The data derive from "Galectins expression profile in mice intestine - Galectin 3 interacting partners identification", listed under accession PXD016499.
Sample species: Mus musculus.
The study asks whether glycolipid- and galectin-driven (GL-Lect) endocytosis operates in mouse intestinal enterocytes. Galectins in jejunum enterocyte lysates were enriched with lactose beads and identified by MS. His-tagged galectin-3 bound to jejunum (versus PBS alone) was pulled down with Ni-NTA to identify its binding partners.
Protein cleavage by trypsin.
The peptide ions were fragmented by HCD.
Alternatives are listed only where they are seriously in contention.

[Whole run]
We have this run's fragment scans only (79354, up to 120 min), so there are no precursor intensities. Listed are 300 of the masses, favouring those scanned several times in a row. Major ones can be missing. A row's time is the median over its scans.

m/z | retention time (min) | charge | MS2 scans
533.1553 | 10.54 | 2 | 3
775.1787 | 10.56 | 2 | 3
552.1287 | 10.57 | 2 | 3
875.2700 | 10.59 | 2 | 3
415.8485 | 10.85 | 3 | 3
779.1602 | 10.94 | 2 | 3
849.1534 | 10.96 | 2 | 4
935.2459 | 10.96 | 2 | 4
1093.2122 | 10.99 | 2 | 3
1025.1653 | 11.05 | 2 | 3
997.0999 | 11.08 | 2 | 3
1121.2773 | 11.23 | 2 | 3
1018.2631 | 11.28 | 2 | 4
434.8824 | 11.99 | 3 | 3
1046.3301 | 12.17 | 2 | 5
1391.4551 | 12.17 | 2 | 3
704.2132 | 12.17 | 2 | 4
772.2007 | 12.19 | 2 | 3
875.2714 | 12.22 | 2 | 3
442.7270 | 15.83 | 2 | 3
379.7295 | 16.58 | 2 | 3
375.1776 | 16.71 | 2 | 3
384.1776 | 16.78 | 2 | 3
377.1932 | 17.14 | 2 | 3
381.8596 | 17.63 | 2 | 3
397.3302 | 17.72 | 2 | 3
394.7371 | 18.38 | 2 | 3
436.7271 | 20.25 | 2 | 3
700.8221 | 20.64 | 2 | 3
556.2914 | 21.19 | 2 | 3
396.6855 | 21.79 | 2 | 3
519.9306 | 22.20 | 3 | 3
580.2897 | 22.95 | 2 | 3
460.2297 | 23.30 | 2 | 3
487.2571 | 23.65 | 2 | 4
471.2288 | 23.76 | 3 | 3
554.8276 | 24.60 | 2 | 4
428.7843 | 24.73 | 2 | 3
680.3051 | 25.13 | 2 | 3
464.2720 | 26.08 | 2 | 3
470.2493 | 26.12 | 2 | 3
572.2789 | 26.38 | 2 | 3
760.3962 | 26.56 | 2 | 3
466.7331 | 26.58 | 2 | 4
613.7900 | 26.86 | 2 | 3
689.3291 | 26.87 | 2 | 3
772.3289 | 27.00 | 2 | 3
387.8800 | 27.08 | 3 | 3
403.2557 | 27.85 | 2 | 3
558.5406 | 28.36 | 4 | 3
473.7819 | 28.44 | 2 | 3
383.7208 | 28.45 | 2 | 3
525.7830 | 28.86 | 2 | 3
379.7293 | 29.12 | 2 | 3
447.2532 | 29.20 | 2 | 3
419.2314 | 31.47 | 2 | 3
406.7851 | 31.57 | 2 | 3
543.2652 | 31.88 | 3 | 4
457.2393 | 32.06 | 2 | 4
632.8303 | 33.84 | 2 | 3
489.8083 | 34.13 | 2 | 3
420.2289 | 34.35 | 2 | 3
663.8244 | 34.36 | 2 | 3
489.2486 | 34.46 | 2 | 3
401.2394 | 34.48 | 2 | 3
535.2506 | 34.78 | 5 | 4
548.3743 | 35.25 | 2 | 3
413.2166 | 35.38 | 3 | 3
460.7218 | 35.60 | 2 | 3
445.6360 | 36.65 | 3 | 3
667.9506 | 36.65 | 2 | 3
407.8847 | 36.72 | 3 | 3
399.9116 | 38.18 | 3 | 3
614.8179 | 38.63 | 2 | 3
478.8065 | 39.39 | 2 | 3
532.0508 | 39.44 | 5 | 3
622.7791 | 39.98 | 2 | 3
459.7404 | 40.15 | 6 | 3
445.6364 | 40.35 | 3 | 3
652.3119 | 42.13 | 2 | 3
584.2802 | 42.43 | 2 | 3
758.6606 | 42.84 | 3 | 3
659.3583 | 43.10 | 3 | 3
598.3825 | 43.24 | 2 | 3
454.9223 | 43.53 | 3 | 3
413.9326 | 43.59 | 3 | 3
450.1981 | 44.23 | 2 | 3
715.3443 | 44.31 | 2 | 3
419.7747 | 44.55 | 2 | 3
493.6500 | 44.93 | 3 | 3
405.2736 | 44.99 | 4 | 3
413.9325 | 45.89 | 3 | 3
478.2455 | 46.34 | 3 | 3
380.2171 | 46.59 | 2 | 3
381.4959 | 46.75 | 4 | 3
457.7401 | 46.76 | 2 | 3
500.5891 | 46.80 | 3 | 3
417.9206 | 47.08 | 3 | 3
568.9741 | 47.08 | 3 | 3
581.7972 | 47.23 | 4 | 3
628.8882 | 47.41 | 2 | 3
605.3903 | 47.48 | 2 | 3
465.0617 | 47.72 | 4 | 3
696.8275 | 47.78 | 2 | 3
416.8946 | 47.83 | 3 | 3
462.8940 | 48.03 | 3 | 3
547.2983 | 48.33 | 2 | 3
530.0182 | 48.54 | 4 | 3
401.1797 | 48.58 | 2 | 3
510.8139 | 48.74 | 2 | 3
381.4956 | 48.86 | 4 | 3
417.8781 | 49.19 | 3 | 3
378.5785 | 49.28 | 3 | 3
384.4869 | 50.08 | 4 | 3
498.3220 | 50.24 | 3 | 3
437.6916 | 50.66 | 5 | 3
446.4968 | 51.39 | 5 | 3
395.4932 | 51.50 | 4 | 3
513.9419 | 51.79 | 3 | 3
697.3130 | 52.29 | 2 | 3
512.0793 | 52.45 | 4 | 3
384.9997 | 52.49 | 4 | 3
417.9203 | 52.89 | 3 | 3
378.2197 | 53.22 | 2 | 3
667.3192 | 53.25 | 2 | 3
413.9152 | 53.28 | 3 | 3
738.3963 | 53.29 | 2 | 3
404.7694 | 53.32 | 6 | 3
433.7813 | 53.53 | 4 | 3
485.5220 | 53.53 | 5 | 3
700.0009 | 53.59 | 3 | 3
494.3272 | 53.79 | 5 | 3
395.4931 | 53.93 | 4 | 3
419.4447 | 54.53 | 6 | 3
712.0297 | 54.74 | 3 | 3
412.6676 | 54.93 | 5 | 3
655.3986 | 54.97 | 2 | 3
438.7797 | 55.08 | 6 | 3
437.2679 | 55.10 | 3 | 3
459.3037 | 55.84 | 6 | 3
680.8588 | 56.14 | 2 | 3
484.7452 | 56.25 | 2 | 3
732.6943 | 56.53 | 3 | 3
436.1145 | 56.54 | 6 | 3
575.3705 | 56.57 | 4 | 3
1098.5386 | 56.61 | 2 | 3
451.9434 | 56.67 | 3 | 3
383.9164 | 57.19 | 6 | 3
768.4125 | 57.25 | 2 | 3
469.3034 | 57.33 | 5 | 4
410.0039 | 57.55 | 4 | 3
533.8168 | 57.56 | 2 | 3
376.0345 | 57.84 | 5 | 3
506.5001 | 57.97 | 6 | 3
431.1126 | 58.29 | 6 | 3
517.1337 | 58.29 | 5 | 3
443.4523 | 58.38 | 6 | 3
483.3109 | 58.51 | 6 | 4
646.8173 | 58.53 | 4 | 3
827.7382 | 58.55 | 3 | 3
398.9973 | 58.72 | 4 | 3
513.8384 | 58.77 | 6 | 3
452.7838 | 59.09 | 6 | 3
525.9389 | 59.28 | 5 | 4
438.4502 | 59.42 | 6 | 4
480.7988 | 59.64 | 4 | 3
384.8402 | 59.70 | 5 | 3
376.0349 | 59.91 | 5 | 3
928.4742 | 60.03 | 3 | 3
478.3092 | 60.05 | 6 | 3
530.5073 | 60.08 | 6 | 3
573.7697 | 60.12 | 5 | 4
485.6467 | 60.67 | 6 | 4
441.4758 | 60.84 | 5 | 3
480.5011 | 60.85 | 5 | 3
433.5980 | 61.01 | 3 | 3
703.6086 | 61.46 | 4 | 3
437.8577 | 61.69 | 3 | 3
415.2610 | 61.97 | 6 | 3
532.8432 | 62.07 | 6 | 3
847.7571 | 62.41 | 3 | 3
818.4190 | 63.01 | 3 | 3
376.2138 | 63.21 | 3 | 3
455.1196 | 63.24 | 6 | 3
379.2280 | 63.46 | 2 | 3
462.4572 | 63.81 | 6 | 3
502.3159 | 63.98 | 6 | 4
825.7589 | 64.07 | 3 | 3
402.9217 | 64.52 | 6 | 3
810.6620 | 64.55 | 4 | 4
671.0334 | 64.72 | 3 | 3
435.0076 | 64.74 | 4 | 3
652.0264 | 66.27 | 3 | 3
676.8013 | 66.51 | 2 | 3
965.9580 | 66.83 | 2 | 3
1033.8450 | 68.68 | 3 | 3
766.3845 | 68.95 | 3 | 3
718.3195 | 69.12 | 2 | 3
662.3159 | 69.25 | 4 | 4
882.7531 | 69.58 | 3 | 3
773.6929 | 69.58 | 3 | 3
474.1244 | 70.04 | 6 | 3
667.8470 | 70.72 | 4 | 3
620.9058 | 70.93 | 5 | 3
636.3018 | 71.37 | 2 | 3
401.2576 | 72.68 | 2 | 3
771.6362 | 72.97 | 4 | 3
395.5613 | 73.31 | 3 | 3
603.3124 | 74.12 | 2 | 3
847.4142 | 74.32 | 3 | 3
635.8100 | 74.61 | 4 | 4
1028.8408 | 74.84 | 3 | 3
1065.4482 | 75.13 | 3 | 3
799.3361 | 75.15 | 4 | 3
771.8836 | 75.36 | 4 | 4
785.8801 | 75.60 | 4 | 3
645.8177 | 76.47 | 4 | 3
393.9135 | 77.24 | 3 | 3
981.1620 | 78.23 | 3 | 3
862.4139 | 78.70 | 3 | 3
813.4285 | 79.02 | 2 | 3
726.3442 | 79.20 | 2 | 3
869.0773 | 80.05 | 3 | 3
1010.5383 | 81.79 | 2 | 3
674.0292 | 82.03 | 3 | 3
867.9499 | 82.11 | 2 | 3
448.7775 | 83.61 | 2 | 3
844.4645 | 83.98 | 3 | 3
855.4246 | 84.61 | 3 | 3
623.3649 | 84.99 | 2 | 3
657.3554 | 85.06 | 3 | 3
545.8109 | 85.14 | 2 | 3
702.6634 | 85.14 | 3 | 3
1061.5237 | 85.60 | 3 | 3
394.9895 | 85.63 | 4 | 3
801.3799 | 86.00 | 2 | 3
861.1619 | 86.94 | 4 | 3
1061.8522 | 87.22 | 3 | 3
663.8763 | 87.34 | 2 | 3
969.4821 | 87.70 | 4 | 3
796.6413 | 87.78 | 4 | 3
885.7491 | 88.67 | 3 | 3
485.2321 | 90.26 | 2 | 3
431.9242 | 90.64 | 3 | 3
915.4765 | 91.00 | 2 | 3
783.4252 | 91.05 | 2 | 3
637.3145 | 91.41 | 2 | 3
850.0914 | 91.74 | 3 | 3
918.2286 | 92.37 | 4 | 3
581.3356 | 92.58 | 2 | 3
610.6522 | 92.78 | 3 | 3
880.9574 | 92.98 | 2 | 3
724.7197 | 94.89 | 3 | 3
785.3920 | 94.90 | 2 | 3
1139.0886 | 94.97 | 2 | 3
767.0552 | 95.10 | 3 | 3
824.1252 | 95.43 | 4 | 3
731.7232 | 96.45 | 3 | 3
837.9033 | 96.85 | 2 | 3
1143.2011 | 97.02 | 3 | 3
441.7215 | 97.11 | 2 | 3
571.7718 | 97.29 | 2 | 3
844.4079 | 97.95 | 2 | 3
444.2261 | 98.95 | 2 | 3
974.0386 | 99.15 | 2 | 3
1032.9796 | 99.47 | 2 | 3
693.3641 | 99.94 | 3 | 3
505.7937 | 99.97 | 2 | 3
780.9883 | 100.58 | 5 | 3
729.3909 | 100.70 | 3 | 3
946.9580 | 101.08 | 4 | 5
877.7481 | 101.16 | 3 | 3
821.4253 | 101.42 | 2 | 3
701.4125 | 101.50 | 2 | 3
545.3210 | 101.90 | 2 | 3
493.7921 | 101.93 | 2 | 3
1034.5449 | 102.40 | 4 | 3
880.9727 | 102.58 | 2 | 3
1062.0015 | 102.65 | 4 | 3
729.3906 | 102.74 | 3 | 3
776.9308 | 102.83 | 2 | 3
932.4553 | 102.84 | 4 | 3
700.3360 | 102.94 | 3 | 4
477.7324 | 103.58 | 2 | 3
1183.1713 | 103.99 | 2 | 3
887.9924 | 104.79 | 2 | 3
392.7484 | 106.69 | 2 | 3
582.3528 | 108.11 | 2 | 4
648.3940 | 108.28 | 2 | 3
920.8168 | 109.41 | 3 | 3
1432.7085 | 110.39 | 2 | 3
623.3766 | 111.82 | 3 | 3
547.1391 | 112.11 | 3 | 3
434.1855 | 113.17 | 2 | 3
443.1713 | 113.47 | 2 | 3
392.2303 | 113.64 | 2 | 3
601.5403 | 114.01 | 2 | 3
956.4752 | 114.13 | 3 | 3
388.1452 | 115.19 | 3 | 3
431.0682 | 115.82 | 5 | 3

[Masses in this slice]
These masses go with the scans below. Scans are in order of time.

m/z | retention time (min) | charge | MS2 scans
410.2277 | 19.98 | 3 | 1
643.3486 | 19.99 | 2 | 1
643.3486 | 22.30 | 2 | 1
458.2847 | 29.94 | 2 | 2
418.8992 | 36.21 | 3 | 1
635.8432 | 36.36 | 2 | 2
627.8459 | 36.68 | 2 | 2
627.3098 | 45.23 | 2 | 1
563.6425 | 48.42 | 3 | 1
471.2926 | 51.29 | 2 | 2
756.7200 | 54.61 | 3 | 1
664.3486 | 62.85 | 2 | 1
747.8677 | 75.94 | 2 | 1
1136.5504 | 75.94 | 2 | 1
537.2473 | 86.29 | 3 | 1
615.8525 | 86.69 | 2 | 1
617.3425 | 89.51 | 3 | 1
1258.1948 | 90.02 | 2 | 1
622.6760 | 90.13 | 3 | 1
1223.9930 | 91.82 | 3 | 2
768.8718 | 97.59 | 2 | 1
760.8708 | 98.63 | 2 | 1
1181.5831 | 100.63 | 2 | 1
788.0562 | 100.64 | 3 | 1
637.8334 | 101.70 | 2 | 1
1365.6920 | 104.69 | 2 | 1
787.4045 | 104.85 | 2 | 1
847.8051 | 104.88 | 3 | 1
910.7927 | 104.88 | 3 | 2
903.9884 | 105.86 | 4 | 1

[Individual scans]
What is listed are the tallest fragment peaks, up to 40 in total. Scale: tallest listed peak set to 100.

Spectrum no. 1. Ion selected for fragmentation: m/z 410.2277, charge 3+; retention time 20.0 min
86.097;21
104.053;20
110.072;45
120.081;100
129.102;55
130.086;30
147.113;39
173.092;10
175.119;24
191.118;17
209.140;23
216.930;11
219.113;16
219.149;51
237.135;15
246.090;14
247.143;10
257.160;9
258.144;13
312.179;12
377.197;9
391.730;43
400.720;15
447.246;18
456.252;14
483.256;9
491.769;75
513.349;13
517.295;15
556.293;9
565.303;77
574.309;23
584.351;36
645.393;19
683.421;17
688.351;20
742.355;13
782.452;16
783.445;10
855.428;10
Peak labels: 147.113 (y1 +K); 517.295 (y4 +EIQ); 645.393 (y5 +K); 782.452 (y6 +H); 391.730 (y6^2+); 456.252 (y7^2+ +E); 491.769 (y8^2+ +A); 565.303 (y9^2+ +F); 247.143 (b2 +VF); 129.102 (y1-H2O); 130.086 (y1-NH3); 257.160 (y2-H2O); 258.144 (y2-NH3); 447.246 (y7-H2O^2+); 483.256 (y8-NH3^2+); 556.293 (y9-H2O^2+); 219.149 (a2); 191.118 (internal-FA-CO); 219.113 (internal-FA); 86.097 (immonium L/I); 110.072 (immonium H); 120.081 (immonium F)
Ranking:
#1 VFAEHKEIQK (prob. 99%)

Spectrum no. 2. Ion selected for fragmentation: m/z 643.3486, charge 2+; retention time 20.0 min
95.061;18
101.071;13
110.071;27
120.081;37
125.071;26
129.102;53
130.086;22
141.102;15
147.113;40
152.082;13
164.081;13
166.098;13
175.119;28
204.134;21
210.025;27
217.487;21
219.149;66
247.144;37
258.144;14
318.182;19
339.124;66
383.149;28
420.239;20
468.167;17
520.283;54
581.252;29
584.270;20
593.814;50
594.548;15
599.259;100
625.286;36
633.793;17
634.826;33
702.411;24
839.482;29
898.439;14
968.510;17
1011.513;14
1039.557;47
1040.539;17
Against scan 1, this peptide measures about 57.02 Da heavier. Shared peaks include that scan's b2 and y1. Moved by the same mass, divided by the ion's charge: scan 1's y5 to 702.411, y6 to 839.482, y6^2+ to 420.239, y8^2+ to 520.283, y9^2+ to 593.814.
Peak labels: 147.113 (y1 +K); 702.411 (y5); 839.482 (y6 +H); 420.239 (y6^2+); 968.510 (y7 +E); 1039.557 (y8 +A); 520.283 (y8^2+); 593.814 (y9^2+ +F); 247.144 (b2 +VF); 318.182 (b3 +A); 898.439 (b7); 1011.513 (b8 +I); 129.102 (y1-H2O); 130.086 (y1-NH3); 258.144 (y2-NH3); 219.149 (a2); 634.826 (p-NH3^2+); 101.071 (immonium Q); 110.071 (immonium H); 120.081 (immonium F)
Ranking:
#1 VFAEHKE(cam)IQK (prob. 50%)
#2 VFAEHK(cam)EIQK (prob. 20%)
#3 something unlisted (prob. 30%)
The site of the modification is ambiguous.

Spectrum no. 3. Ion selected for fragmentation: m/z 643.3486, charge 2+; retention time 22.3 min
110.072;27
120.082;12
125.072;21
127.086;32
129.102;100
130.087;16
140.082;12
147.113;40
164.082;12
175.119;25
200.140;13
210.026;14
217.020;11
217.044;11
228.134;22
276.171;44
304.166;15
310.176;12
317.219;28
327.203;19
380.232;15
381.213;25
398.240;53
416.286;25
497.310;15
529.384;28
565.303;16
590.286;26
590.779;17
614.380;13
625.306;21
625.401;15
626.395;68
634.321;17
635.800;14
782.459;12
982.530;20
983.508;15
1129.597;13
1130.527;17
Peak labels: 147.113 (y1 +K); 782.459 (y6); 982.530 (y8 +AE); 1129.597 (y9 +F); 565.303 (y9^2+); 304.166 (b2 +(cam)-VF); 130.087 (y1-NH3); 129.102 (a1); 276.171 (a2); 110.072 (immonium H); 120.082 (immonium F)
Ranking:
#1 (cam)-VFAEHKEIQK (prob. 30%)
#2 something unlisted (prob. 70%)

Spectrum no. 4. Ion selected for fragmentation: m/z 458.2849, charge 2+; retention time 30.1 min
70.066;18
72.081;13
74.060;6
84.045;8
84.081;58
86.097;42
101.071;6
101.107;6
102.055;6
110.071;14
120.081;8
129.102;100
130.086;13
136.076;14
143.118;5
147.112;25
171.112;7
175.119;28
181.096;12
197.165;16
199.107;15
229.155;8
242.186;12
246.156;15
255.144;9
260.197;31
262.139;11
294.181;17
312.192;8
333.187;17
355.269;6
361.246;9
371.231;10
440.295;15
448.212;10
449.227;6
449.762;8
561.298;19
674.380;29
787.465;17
Peak labels: 175.119 (y1 +R); 246.156 (y2 +A); 333.187 (y3 +S); 448.212 (y4 +D); 561.298 (y5 +L); 674.380 (y6 +I); 787.465 (y7 +L); 242.186 (b2 +KL); 355.269 (b3 +I); 371.231 (b7^2+); 101.107 (a1); 84.081 (immonium K-NH3); 86.097 (immonium L/I)
Ranking:
#1 KLILDSAR (prob. 99%)

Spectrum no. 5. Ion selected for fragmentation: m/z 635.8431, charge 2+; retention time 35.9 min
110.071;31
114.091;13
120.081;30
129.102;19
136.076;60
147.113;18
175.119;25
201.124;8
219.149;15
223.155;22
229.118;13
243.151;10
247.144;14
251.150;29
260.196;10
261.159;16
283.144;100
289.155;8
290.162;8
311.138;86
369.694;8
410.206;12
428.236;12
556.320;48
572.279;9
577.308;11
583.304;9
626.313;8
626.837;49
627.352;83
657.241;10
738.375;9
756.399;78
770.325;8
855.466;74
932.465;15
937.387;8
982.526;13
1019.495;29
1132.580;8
Peak labels: nothing assigned
Ranking: unassigned

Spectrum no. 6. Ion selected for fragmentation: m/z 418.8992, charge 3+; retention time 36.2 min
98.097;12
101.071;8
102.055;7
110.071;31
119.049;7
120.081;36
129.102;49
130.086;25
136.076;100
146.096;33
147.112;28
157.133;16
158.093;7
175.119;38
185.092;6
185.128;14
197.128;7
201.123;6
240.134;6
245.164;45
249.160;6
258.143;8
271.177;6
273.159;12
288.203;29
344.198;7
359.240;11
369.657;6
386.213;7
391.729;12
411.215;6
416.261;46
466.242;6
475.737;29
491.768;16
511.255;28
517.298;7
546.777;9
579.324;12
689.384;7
Compared with scan 1, the neutral mass is about 26.01 Da heavier. Recurring here: that scan's y1, y4, y6^2+ and y8^2+. Moved by the same mass: that scan's b2 to 273.159.
Peak labels: 147.112 (y1 +K); 517.298 (y4 +EIQ); 391.729 (y6^2+ +HK); 491.768 (y8^2+ +AE); 273.159 (b2 +(+26)-VF); 344.198 (b3 +A); 129.102 (y1-H2O); 130.086 (y1-NH3); 258.143 (y2-NH3); 98.097 (a1); 245.164 (a2); 466.242 (internal-AEHK); 101.071 (immonium Q); 102.055 (immonium E); 110.071 (immonium H); 120.081 (immonium F)
Ranking:
#1 (+26)-VFAEHKEIQK (prob. 85%)
#2 something unlisted (prob. 15%)

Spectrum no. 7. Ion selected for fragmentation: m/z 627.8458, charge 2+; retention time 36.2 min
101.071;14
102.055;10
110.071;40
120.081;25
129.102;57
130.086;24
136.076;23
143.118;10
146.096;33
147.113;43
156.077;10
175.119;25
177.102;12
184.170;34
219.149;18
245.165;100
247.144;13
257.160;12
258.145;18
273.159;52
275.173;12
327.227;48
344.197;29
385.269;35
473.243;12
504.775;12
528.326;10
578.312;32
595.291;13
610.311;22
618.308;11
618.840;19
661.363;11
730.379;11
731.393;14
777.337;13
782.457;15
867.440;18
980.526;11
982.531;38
Same neutral mass as scan 6, in a different charge state and at about the same time. The peaks in common include scan 6's b2, b3 and y1.
Peak labels: 147.113 (y1 +K); 275.173 (y2 +Q); 782.457 (y6); 982.531 (y8 +AE); 273.159 (b2 +(+26)-VF); 344.197 (b3 +A); 473.243 (b4 +E); 867.440 (b7 +HKE); 980.526 (b8 +I); 129.102 (y1-H2O); 130.086 (y1-NH3); 257.160 (y2-H2O); 258.145 (y2-NH3); 245.165 (a2); 618.840 (p-H2O^2+); 101.071 (immonium Q); 102.055 (immonium E); 110.071 (immonium H); 120.081 (immonium F)
Ranking:
#1 (+26)-VFAEHKEIQK (prob. 65%)
#2 something unlisted (prob. 35%)

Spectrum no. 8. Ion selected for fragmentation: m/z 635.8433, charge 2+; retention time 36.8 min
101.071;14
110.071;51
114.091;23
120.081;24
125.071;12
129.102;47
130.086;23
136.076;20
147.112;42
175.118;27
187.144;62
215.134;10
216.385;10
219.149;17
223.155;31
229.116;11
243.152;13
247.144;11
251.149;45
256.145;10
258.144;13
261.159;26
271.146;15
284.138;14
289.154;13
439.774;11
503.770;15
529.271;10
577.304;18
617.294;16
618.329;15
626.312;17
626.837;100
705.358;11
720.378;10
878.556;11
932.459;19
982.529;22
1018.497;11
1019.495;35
Peak labels: nothing assigned
Ranking: unknown

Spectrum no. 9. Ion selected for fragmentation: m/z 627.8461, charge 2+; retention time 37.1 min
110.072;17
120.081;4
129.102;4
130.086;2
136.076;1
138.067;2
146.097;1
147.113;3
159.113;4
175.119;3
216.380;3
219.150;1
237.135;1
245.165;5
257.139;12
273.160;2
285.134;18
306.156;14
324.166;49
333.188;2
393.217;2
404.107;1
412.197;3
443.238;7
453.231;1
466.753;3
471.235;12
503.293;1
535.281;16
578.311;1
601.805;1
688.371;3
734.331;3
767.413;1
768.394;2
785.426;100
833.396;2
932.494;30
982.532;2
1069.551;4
Peak labels: nothing assigned
Ranking: unknown

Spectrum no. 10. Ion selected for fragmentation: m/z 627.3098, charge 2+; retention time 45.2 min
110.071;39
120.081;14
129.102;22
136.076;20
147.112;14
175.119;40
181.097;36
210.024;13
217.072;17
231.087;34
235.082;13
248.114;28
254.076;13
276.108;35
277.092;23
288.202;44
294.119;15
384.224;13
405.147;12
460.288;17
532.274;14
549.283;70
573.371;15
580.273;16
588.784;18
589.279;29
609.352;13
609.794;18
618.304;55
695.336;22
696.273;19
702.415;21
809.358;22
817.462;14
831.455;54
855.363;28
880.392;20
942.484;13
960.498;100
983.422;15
Peak labels: 175.119 (y1 +R); 288.202 (y2 +L); 460.288 (y4 +TA); 573.371 (y5 +I); 702.415 (y6 +E); 831.455 (y7 +E); 960.498 (y8 +E); 549.283 (y9^2+ +H); 294.119 (b2 +(ac)-NH); 942.484 (y8-H2O); 276.108 (b2-H2O); 277.092 (b2-NH3); 405.147 (b3-H2O); 618.304 (p-H2O^2+); 110.071 (immonium H)
Ranking:
#1 (ac)-NHEEEITALR (prob. 90%)

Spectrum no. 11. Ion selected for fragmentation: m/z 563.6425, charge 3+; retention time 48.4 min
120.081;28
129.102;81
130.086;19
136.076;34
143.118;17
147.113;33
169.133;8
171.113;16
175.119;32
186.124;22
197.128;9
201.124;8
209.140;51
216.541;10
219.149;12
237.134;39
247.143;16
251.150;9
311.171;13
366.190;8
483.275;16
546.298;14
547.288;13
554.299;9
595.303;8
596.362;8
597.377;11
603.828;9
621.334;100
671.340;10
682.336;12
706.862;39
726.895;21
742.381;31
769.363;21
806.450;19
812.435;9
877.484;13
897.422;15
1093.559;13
Peak labels: 175.119 (y1 +R); 621.334 (y5); 311.171 (y5^2+); 806.450 (y7 +GK); 877.484 (y8 +A); 1093.559 (y10 +SE); 547.288 (y10^2+); 603.828 (y11^2+ +L); 726.895 (y13^2+ +FV); 237.134 (b2 +HV); 483.275 (b4 +FV); 596.362 (b5 +L); 812.435 (b7 +SE); 366.190 (b3-H2O); 209.140 (a2); 169.133 (internal-PV-CO); 186.124 (internal-GK); 197.128 (internal-PV); 201.124 (internal-LS); 219.149 (internal-VF-CO); 247.143 (internal-VF); 120.081 (immonium F); 136.076 (immonium Y)
Ranking:
#1 HVFVLSEAGKPVYSR (prob. 99%)

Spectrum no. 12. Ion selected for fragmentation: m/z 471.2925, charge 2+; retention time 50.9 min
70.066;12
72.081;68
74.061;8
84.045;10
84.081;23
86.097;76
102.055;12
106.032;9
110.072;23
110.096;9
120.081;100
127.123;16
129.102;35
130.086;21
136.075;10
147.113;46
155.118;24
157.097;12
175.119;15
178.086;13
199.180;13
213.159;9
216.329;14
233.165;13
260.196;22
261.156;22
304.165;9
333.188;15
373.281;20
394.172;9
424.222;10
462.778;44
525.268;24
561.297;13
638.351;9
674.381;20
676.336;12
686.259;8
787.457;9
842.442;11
Relative to scan 4, this peptide measures about 26.02 Da heavier. Recurring here: that scan's y1, y3, y5 and y6.
Peak labels: 175.119 (y1 +R); 333.188 (y3 +SA); 561.297 (y5 +LD); 674.381 (y6 +I); 155.118 (b1 +(+26)-K); 127.123 (a1); 462.778 (p-NH3^2+); 84.081 (immonium K-NH3); 86.097 (immonium L/I)
Ranking:
#1 (+26)-KLILDSAR (prob. 70%)
#2 something unlisted (prob. 30%)

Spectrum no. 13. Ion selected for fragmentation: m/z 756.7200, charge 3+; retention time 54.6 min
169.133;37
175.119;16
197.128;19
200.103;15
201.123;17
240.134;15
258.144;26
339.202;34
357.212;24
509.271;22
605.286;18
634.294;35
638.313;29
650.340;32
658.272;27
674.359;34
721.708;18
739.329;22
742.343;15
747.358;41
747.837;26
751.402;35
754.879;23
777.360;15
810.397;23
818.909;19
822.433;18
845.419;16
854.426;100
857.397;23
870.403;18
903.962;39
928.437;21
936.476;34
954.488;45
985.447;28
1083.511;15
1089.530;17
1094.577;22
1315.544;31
Peak labels: 175.119 (y1 +R); 634.294 (y5); 1094.577 (y9); 357.212 (b4); 339.202 (b4-H2O)
Ranking:
#1 VGVTVAQTTM(cam)EPHLLEAC(cam)VR (prob. 30%)
#2 VGVTVAQTTME(cam)PHLLEAC(cam)VR (prob. 5%)
#3 something unlisted (prob. 65%)
The site of the modification is ambiguous.

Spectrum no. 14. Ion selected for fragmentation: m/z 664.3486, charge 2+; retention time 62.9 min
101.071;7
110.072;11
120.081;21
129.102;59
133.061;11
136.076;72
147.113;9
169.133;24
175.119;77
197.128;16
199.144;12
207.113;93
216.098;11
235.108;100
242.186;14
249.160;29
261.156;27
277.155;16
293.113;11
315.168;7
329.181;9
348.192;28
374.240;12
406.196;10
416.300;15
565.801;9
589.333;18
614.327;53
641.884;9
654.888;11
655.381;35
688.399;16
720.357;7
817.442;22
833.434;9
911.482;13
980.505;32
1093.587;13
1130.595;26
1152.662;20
Peak labels: 133.061 (y1 +N); 261.156 (y2 +K); 374.240 (y3 +L); 589.333 (y5 +SQ); 688.399 (y6 +V); 817.442 (y7 +E); 980.505 (y8 +Y); 1093.587 (y9 +L); 235.108 (b2 +AY); 348.192 (b3 +L); 207.113 (a2); 216.098 (internal-SQ); 242.186 (internal-LK); 249.160 (internal-YL-CO); 277.155 (internal-YL); 293.113 (internal-YE); 315.168 (internal-VSQ); 329.181 (internal-SQL); 406.196 (internal-LYE); 101.071 (immonium Q); 136.076 (immonium Y)
Ranking:
#1 AYLYEVSQLKN (prob. 99%)

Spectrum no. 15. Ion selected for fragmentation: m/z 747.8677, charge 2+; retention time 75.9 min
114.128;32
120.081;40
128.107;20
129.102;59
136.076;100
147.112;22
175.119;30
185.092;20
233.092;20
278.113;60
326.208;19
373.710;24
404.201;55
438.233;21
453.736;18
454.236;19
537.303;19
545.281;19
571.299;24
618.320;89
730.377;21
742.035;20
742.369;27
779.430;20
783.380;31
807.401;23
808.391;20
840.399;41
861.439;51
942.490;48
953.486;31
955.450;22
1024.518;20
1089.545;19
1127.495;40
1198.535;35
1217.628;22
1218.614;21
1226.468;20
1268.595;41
Peak labels: 147.112 (y1 +K); 438.233 (y3 +QY); 537.303 (y4 +V); 779.430 (y6 +EL); 942.490 (y7 +Y); 1217.628 (y9 +FQ); 278.113 (b2 +YN); 129.102 (y1-H2O); 120.081 (immonium F); 136.076 (immonium Y)
Ranking:
#1 YNFQYELVQYK (prob. 99%)

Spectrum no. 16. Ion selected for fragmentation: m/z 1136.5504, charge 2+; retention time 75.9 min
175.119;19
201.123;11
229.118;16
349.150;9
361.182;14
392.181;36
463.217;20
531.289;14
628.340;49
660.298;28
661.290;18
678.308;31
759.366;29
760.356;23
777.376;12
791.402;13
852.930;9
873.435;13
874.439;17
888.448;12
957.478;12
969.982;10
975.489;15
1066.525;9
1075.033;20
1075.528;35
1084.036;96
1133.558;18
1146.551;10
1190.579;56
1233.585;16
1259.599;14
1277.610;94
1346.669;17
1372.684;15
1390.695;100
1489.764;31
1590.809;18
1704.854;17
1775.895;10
Peak labels: nothing assigned
Ranking: not identified

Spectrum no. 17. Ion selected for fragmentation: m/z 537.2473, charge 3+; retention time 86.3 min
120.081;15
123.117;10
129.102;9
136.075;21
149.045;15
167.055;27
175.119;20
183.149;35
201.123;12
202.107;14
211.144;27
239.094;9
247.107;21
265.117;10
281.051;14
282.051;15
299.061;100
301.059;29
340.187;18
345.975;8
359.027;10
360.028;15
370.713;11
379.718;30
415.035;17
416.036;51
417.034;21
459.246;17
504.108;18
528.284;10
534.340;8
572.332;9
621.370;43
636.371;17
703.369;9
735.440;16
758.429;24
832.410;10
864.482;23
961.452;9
Peak labels: 175.119 (y1 +R); 459.246 (y3 +FH); 572.332 (y4 +I); 703.369 (y5 +M); 832.410 (y6 +E); 961.452 (y7 +E); 265.117 (a2); 120.081 (immonium F); 136.075 (immonium Y)
Ranking:
#1 EYQDIEEMIFHR (prob. 99%)

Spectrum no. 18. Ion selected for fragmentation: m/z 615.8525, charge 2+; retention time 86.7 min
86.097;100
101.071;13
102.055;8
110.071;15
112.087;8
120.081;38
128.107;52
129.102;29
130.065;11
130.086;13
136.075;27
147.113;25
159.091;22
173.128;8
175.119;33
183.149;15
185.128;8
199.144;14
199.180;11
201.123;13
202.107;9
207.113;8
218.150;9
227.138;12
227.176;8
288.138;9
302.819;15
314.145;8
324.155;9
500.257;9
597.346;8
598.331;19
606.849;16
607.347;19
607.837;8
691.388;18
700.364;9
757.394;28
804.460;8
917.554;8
Peak labels: 175.119 (y1 +R); 691.388 (y6); 917.554 (y8 +LL); 314.145 (b2 +(ac)-RD); 606.849 (p-H2O^2+); 86.097 (immonium L/I); 101.071 (immonium Q); 112.087 (immonium R-NH3); 120.081 (immonium F); 607.347 (p-H2O^2+ M+1)
Ranking:
#1 (ac)-RDLLFQALGR (prob. 35%)
#2 something unlisted (prob. 65%)

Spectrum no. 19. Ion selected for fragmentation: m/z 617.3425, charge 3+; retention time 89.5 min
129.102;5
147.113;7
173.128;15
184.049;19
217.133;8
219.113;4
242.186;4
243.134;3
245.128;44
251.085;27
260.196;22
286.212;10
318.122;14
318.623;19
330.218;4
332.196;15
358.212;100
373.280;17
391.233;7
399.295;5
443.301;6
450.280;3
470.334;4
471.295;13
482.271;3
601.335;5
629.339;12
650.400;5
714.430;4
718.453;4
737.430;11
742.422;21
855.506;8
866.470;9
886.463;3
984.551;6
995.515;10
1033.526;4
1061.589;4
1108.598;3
Peak labels: 147.113 (y1 +K); 450.280 (y3 +FR); 650.400 (y5 +SI); 737.430 (y6 +S); 866.470 (y7 +E); 995.515 (y8 +E); 1108.598 (y9 +L); 482.271 (b4); 629.339 (b5 +F); 742.422 (b6 +L); 855.506 (b7 +L); 984.551 (b8 +E); 129.102 (y1-H2O); 217.133 (y3-NH3^2+); 714.430 (a6)
Ranking:
#1 (+26)-RGELFLLEESSIFRK (prob. 65%)
#2 something unlisted (prob. 35%)

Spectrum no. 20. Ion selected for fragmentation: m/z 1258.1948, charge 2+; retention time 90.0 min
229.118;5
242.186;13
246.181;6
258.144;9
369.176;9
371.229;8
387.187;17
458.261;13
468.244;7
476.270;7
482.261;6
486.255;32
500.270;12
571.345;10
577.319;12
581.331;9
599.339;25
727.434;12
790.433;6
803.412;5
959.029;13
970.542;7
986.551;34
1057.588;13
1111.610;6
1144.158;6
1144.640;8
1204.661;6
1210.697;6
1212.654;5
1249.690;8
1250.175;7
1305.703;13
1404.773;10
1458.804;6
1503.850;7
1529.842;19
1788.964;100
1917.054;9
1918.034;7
Peak labels: 246.181 (y2 +VK); 476.270 (y4 +TE); 577.319 (y5 +T); 790.433 (y7 +NV); 986.551 (y9 +PV); 1057.588 (y10 +A); 1204.661 (y11 +F); 1305.703 (y12 +T); 1404.773 (y13 +V); 1503.850 (y14 +V); 1788.964 (y17 +PGM); 1917.054 (y18 +K); 959.029 (y18^2+); 229.118 (b2 +VE); 387.187 (b4 +TG); 486.255 (b5 +V); 599.339 (b6 +L); 727.434 (b7 +K); 1111.610 (b11); 1210.697 (b12 +V); 1458.804 (b14 +TF); 1529.842 (b15 +A); 458.261 (y4-H2O); 369.176 (b4-H2O); 468.244 (b5-H2O); 581.331 (b6-H2O); 571.345 (a6); 1249.690 (p-NH3^2+); 242.186 (internal-LK); 258.144 (internal-TGV); 371.229 (internal-TGVL)
Ranking:
#1 VETGVLKPGMVVTFAPVNVTTEVK (prob. 99%)

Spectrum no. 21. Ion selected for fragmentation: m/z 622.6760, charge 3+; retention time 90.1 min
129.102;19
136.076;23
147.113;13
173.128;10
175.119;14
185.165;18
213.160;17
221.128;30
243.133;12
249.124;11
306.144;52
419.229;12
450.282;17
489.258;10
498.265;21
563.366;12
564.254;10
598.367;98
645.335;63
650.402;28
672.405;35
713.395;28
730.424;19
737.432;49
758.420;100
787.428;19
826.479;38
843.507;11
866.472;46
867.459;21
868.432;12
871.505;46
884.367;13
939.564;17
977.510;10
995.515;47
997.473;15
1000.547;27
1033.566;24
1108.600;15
Peak labels: 147.113 (y1 +K); 450.282 (y3 +FR); 563.366 (y4 +I); 650.402 (y5 +S); 737.432 (y6 +S); 866.472 (y7 +E); 995.515 (y8 +E); 1108.600 (y9 +L); 498.265 (b4); 645.335 (b5 +F); 758.420 (b6 +L); 871.505 (b7 +L); 1000.547 (b8 +E); 129.102 (y1-H2O); 977.510 (y8-H2O); 489.258 (y8-H2O^2+); 730.424 (a6); 843.507 (a7); 243.133 (internal-EL)
Ranking:
#1 (ac)-RGELFLLEESSIFRK (prob. 45%)
#2 something unlisted (prob. 55%)

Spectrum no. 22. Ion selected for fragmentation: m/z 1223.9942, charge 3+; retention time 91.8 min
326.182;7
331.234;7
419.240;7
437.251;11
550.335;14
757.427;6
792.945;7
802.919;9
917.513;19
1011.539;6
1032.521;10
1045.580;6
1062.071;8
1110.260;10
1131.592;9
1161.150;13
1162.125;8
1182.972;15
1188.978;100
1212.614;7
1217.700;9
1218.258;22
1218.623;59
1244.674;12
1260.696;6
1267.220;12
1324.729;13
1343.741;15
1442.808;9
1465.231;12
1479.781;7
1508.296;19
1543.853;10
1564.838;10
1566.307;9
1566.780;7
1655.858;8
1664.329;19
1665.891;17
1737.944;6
Peak labels: 331.234 (y3 +LAK); 1032.521 (y9); 1131.592 (y10 +V); 1244.674 (y11 +L); 1343.741 (y12 +V); 1442.808 (y13 +V); 1543.853 (y14 +T); 1737.944 (y16 +GH); 1260.696 (y25^2+); 1324.729 (y27^2+ +GA); 437.251 (b4); 550.335 (b5 +I); 419.240 (b4-H2O)
Ranking:
#1 HVTVIGGGLM(cam)GAGIAQVAAATGHTVVLVDQTEDILAK (prob. 30%)
#2 something unlisted (prob. 70%)

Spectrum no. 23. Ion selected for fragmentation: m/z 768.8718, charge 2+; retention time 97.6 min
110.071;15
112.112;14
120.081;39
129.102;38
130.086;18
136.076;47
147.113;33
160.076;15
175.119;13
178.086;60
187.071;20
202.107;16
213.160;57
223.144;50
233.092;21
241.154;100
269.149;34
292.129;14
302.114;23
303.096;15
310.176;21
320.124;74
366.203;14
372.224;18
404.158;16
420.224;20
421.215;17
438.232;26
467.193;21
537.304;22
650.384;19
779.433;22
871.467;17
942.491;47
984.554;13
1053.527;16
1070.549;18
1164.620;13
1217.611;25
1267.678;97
Relative to scan 15, this peptide measures about 42.01 Da heavier. Recurring here: scan 15's y1, y3, y4, y6, y7 and y9. Moved by the same mass: scan 15's b2 to 320.124.
Peak labels: 147.113 (y1 +K); 310.176 (y2 +Y); 438.232 (y3 +Q); 537.304 (y4 +V); 650.384 (y5 +L); 779.433 (y6 +E); 942.491 (y7 +Y); 1070.549 (y8 +Q); 1217.611 (y9 +F); 320.124 (b2 +(ac)-YN); 467.193 (b3 +F); 129.102 (y1-H2O); 130.086 (y1-NH3); 420.224 (y3-H2O); 1053.527 (y8-NH3); 302.114 (b2-H2O); 303.096 (b2-NH3); 178.086 (a1); 292.129 (a2); 213.160 (internal-LV); 120.081 (immonium F); 136.076 (immonium Y)
Ranking:
#1 (ac)-YNFQYELVQYK (prob. 70%)
#2 something unlisted (prob. 30%)

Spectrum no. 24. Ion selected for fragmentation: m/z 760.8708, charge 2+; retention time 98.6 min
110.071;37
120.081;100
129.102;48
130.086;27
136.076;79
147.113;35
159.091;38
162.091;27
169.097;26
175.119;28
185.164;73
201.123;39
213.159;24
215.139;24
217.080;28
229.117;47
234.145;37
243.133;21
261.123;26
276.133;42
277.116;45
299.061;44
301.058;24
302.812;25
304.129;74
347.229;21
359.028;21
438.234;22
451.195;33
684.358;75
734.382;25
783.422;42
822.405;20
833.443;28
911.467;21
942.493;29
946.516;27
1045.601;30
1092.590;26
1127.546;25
Compared with scan 15, this peptide measures about 26.01 Da heavier. Recurring here: scan 15's y1, y3 and y7.
Peak labels: 147.113 (y1 +K); 438.234 (y3 +QY); 942.493 (y7); 304.129 (b2 +(+26)-YN); 451.195 (b3 +F); 129.102 (y1-H2O); 130.086 (y1-NH3); 162.091 (a1); 276.133 (a2); 120.081 (immonium F); 136.076 (immonium Y)
Ranking:
#1 (+26)-YNFQYELVQYK (prob. 90%)

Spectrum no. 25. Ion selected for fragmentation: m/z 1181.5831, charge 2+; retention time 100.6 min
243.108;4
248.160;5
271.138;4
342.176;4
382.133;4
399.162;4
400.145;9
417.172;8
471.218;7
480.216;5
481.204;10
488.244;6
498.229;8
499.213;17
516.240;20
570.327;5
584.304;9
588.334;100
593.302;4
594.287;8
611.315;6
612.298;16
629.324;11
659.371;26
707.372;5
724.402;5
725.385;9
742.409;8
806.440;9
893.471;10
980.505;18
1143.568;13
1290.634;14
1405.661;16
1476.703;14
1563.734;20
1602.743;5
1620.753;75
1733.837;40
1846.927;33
Peak labels: 248.160 (y2 +TK); 588.334 (y6); 659.371 (y7 +A); 806.440 (y8 +F); 893.471 (y9 +S); 980.505 (y10 +S); 1143.568 (y11 +Y); 1290.634 (y12 +F); 1405.661 (y13 +D); 1476.703 (y14 +A); 1563.734 (y15 +S); 1620.753 (y16 +G); 1733.837 (y17 +L); 1846.927 (y18 +L); 417.172 (b5); 516.240 (b6 +V); 629.324 (b7 +L); 742.409 (b8 +L); 570.327 (y6-H2O); 1602.743 (y16-H2O); 399.162 (b5-H2O); 400.145 (b5-NH3); 498.229 (b6-H2O); 499.213 (b6-NH3); 611.315 (b7-H2O); 612.298 (b7-NH3); 724.402 (b8-H2O); 725.385 (b8-NH3); 488.244 (a6); 243.108 (internal-AGN); 271.138 (internal-GNV); 342.176 (internal-AGNV)
Ranking:
#1 SSAGNVLLGSADFYSSFAPGSVTK (prob. 99%)

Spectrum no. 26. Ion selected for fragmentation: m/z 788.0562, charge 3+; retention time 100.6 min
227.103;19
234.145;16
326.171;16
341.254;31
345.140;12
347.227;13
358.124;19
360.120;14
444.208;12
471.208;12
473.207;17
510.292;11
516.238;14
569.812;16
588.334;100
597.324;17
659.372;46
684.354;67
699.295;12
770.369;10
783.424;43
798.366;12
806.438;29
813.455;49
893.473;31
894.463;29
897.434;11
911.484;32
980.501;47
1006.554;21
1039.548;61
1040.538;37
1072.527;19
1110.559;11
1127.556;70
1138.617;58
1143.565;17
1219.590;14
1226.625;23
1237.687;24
The same neutral mass as scan 25, in a different charge state and at about the same time. The peaks in common include scan 25's b6, y6, y7, y8, y9, y10 and y11.
Peak labels: 347.227 (y3 +VTK); 588.334 (y6 +PGS); 659.372 (y7 +A); 806.438 (y8 +F); 893.473 (y9 +S); 980.501 (y10 +S); 1143.565 (y11 +Y); 516.238 (b6); 1072.527 (b12); 1219.590 (b13 +F)
Ranking:
#1 SSAGNVLLGSADFYSSFAPGSVTK (prob. 90%)

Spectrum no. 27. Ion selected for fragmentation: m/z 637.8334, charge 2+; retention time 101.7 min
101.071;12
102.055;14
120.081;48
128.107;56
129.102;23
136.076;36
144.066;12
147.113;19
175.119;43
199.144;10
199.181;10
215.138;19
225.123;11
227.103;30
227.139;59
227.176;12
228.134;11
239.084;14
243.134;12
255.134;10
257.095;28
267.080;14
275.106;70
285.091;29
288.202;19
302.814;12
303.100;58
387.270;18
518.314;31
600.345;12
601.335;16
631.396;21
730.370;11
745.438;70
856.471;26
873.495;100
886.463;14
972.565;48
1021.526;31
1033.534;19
Peak labels: 175.119 (y1 +R); 288.202 (y2 +L); 387.270 (y3 +V); 518.314 (y4 +M); 631.396 (y5 +L); 745.438 (y6 +N); 873.495 (y7 +Q); 972.565 (y8 +V); 303.100 (b2 +(ac)-EM); 856.471 (y7-NH3); 285.091 (b2-H2O); 144.066 (a1); 275.106 (a2); 228.134 (internal-VQ); 101.071 (immonium Q); 102.055 (immonium E)
Ranking:
#1 (ac)-EMVQNLMVLR (prob. 85%)
#2 something unlisted (prob. 15%)

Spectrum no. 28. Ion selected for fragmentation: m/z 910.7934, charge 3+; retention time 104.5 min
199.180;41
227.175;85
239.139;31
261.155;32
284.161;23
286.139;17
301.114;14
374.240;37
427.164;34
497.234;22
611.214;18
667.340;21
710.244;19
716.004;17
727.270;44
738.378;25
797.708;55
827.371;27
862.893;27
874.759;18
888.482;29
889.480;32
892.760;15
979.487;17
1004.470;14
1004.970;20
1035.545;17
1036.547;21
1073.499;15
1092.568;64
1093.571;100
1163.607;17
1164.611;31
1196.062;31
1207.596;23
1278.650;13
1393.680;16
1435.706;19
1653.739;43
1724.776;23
Peak labels: 1653.739 (y14); 827.371 (y14^2+); 1724.776 (y15 +A); 862.893 (y15^2+); 1196.062 (y22^2+); 797.708 (y22^3+); 227.175 (b2 +IL); 199.180 (a2); 286.139 (internal-DAV); 301.114 (internal-NDA); 497.234 (internal-PGIND)
Ranking:
#1 ILIPGINDAVAPVTDEEHALYDHID (prob. 60%)
#2 something unlisted (prob. 40%)

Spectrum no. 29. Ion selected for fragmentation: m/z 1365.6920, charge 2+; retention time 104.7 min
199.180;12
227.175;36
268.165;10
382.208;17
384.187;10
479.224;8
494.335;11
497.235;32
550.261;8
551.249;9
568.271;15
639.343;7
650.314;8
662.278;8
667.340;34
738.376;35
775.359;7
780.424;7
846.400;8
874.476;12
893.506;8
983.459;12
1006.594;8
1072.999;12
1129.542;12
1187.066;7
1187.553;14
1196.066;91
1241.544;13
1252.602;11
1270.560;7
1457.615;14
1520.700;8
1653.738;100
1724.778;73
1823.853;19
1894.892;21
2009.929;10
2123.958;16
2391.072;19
Peak labels: 384.187 (y3 +HID); 662.278 (y5 +YD); 775.359 (y6 +L); 846.400 (y7 +A); 983.459 (y8 +H); 1241.544 (y10 +EE); 1457.615 (y12 +TD); 1653.738 (y14 +PV); 1724.778 (y15 +A); 1823.853 (y16 +V); 1894.892 (y17 +A); 2009.929 (y18 +D); 2123.958 (y19 +N); 1196.066 (y22^2+ +PGI); 1252.602 (y23^2+ +I); 227.175 (b2 +IL); 494.335 (b5 +IPG); 1006.594 (b10); 1187.066 (y22-H2O^2+); 1187.553 (y22-NH3^2+); 199.180 (a2); 268.165 (internal-IPG); 382.208 (internal-PGIN); 497.235 (internal-PGIND); 568.271 (internal-PGINDA)
Ranking:
#1 ILIPGINDAVAPVTDEEHALYDHID (prob. 90%)

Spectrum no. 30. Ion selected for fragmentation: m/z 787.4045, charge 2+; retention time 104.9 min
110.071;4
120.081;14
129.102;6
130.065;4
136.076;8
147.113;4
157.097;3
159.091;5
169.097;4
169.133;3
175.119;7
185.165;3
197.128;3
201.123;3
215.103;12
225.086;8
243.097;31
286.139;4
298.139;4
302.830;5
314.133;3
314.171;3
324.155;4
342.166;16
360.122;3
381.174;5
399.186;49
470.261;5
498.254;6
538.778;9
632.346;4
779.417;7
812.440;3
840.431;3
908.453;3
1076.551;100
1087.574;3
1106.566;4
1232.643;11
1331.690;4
Peak labels: 175.119 (y1 +R); 632.346 (y5); 779.417 (y6 +F); 908.453 (y7 +E); 1076.551 (y9 +PA); 538.778 (y9^2+); 1232.643 (y11 +GV); 1331.690 (y12 +V); 243.097 (b2 +(ac)-AE); 342.166 (b3 +V); 399.186 (b4 +G); 498.254 (b5 +V); 225.086 (b2-H2O); 324.155 (b3-H2O); 381.174 (b4-H2O); 215.103 (a2); 314.171 (a3); 470.261 (a5); 129.102 (internal-VG-CO); 157.097 (internal-VG); 169.097 (internal-PA); 169.133 (internal-VP-CO); 197.128 (internal-VP); 286.139 (internal-EVG); 298.139 (internal-PAE); 120.081 (immonium F); 159.091 (immonium W)
Ranking:
#1 (ac)-AEVGVPAEFGIWTR (prob. 85%)
#2 something unlisted (prob. 15%)

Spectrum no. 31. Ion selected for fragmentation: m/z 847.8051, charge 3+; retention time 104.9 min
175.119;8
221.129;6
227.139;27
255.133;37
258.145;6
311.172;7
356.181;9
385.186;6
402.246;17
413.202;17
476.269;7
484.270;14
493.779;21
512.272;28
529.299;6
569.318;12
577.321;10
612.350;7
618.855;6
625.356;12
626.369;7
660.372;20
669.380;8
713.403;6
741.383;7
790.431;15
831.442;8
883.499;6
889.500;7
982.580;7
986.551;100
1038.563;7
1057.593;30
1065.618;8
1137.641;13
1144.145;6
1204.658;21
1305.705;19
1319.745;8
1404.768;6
Relative to scan 20, this peptide measures about 26.02 Da heavier. Shared peaks include that scan's y4, y5, y7, y9, y10, y11, y12 and y13. Shifted by that mass: scan 20's b2 to 255.133, b4 to 413.202, b5 to 512.272, b6 to 625.356, b11 to 1137.641.
Peak labels: 476.269 (y4); 577.321 (y5 +T); 790.431 (y7 +NV); 889.500 (y8 +V); 986.551 (y9 +P); 493.779 (y9^2+); 1057.593 (y10 +A); 529.299 (y10^2+); 1204.658 (y11 +F); 1305.705 (y12 +T); 1404.768 (y13 +V); 1144.145 (y22^2+); 255.133 (b2 +(+26)-VE); 356.181 (b3 +T); 413.202 (b4 +G); 512.272 (b5 +V); 625.356 (b6 +L); 1038.563 (b10); 1137.641 (b11 +V); 569.318 (b11^2+); 618.855 (b12^2+ +V); 669.380 (b13^2+ +T); 1319.745 (b13-H2O); 660.372 (b13-H2O^2+); 227.139 (a2); 258.145 (internal-TGV); 311.172 (internal-PVN)
Ranking:
#1 (+26)-VETGVLKPGMVVTFAPVNVTTEVK (prob. 85%)
#2 something unlisted (prob. 15%)

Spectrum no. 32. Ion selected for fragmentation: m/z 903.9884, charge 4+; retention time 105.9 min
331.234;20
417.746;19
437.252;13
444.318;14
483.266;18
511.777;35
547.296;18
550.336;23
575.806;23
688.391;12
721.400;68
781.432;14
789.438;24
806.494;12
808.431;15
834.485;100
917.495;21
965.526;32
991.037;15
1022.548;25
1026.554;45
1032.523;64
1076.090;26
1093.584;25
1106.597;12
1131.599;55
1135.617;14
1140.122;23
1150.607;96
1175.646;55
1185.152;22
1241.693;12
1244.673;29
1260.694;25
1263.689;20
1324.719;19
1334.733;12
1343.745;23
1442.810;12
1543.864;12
Peak labels: 331.234 (y3 +LAK); 444.318 (y4 +I); 688.391 (y6 +ED); 789.438 (y7 +T); 917.495 (y8 +Q); 1032.523 (y9 +D); 1131.599 (y10 +V); 1244.673 (y11 +L); 1343.745 (y12 +V); 1442.810 (y13 +V); 1543.864 (y14 +T); 991.037 (y19^2+); 1026.554 (y20^2+ +A); 1076.090 (y21^2+ +V); 1140.122 (y22^2+ +Q); 1175.646 (y23^2+ +A); 1260.694 (y25^2+ +GI); 1324.719 (y27^2+ +GA); 437.252 (b4); 550.336 (b5 +I); 721.400 (b8 +GGG); 834.485 (b9 +L); 417.746 (b9^2+); 965.526 (b10 +M); 483.266 (b10^2+); 1022.548 (b11 +G); 511.777 (b11^2+); 1093.584 (b12 +A); 547.296 (b12^2+); 1150.607 (b13 +G); 575.806 (b13^2+); 1263.689 (b14 +I); 1334.733 (b15 +A); 781.432 (b17^2+ +QV); 1135.617 (b25^2+); 1185.152 (b26^2+ +V); 1241.693 (b27^2+ +L); 808.431 (b18-NH3^2+); 806.494 (a9)
Ranking:
#1 HVTVIGGGLMGAGIAQVAAATGHTVVLVDQTEDILAK (prob. 99%)

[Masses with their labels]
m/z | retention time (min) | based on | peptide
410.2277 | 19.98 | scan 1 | VFAEHKEIQK
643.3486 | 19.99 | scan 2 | VFAEHKE(cam)IQK (uncertain)
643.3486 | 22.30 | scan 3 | (cam)-VFAEHKEIQK (only a guess)
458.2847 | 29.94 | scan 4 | KLILDSAR
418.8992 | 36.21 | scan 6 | (+26)-VFAEHKEIQK
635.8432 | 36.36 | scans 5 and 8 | unknown
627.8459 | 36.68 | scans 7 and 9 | (+26)-VFAEHKEIQK (uncertain)
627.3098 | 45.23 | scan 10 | (ac)-NHEEEITALR
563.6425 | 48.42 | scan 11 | HVFVLSEAGKPVYSR
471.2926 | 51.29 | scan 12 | (+26)-KLILDSAR (uncertain)
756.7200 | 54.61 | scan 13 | VGVTVAQTTM(cam)EPHLLEAC(cam)VR (only a guess)
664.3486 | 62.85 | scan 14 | AYLYEVSQLKN
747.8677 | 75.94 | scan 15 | YNFQYELVQYK
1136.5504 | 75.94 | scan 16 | unknown
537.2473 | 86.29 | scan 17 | EYQDIEEMIFHR
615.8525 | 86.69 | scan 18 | (ac)-RDLLFQALGR (only a guess)
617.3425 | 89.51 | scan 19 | (+26)-RGELFLLEESSIFRK (uncertain)
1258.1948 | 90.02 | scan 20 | VETGVLKPGMVVTFAPVNVTTEVK
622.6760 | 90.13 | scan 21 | (ac)-RGELFLLEESSIFRK (only a guess)
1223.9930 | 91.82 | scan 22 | HVTVIGGGLM(cam)GAGIAQVAAATGHTVVLVDQTEDILAK (only a guess)
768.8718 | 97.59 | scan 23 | (ac)-YNFQYELVQYK (uncertain)
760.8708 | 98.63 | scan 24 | (+26)-YNFQYELVQYK
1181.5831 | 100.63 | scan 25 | SSAGNVLLGSADFYSSFAPGSVTK
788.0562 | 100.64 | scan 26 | SSAGNVLLGSADFYSSFAPGSVTK
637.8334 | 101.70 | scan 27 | (ac)-EMVQNLMVLR
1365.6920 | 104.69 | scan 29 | ILIPGINDAVAPVTDEEHALYDHID
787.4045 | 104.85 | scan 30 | (ac)-AEVGVPAEFGIWTR
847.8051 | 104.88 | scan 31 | (+26)-VETGVLKPGMVVTFAPVNVTTEVK
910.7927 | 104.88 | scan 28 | ILIPGINDAVAPVTDEEHALYDHID (uncertain)
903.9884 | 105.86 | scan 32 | HVTVIGGGLMGAGIAQVAAATGHTVVLVDQTEDILAK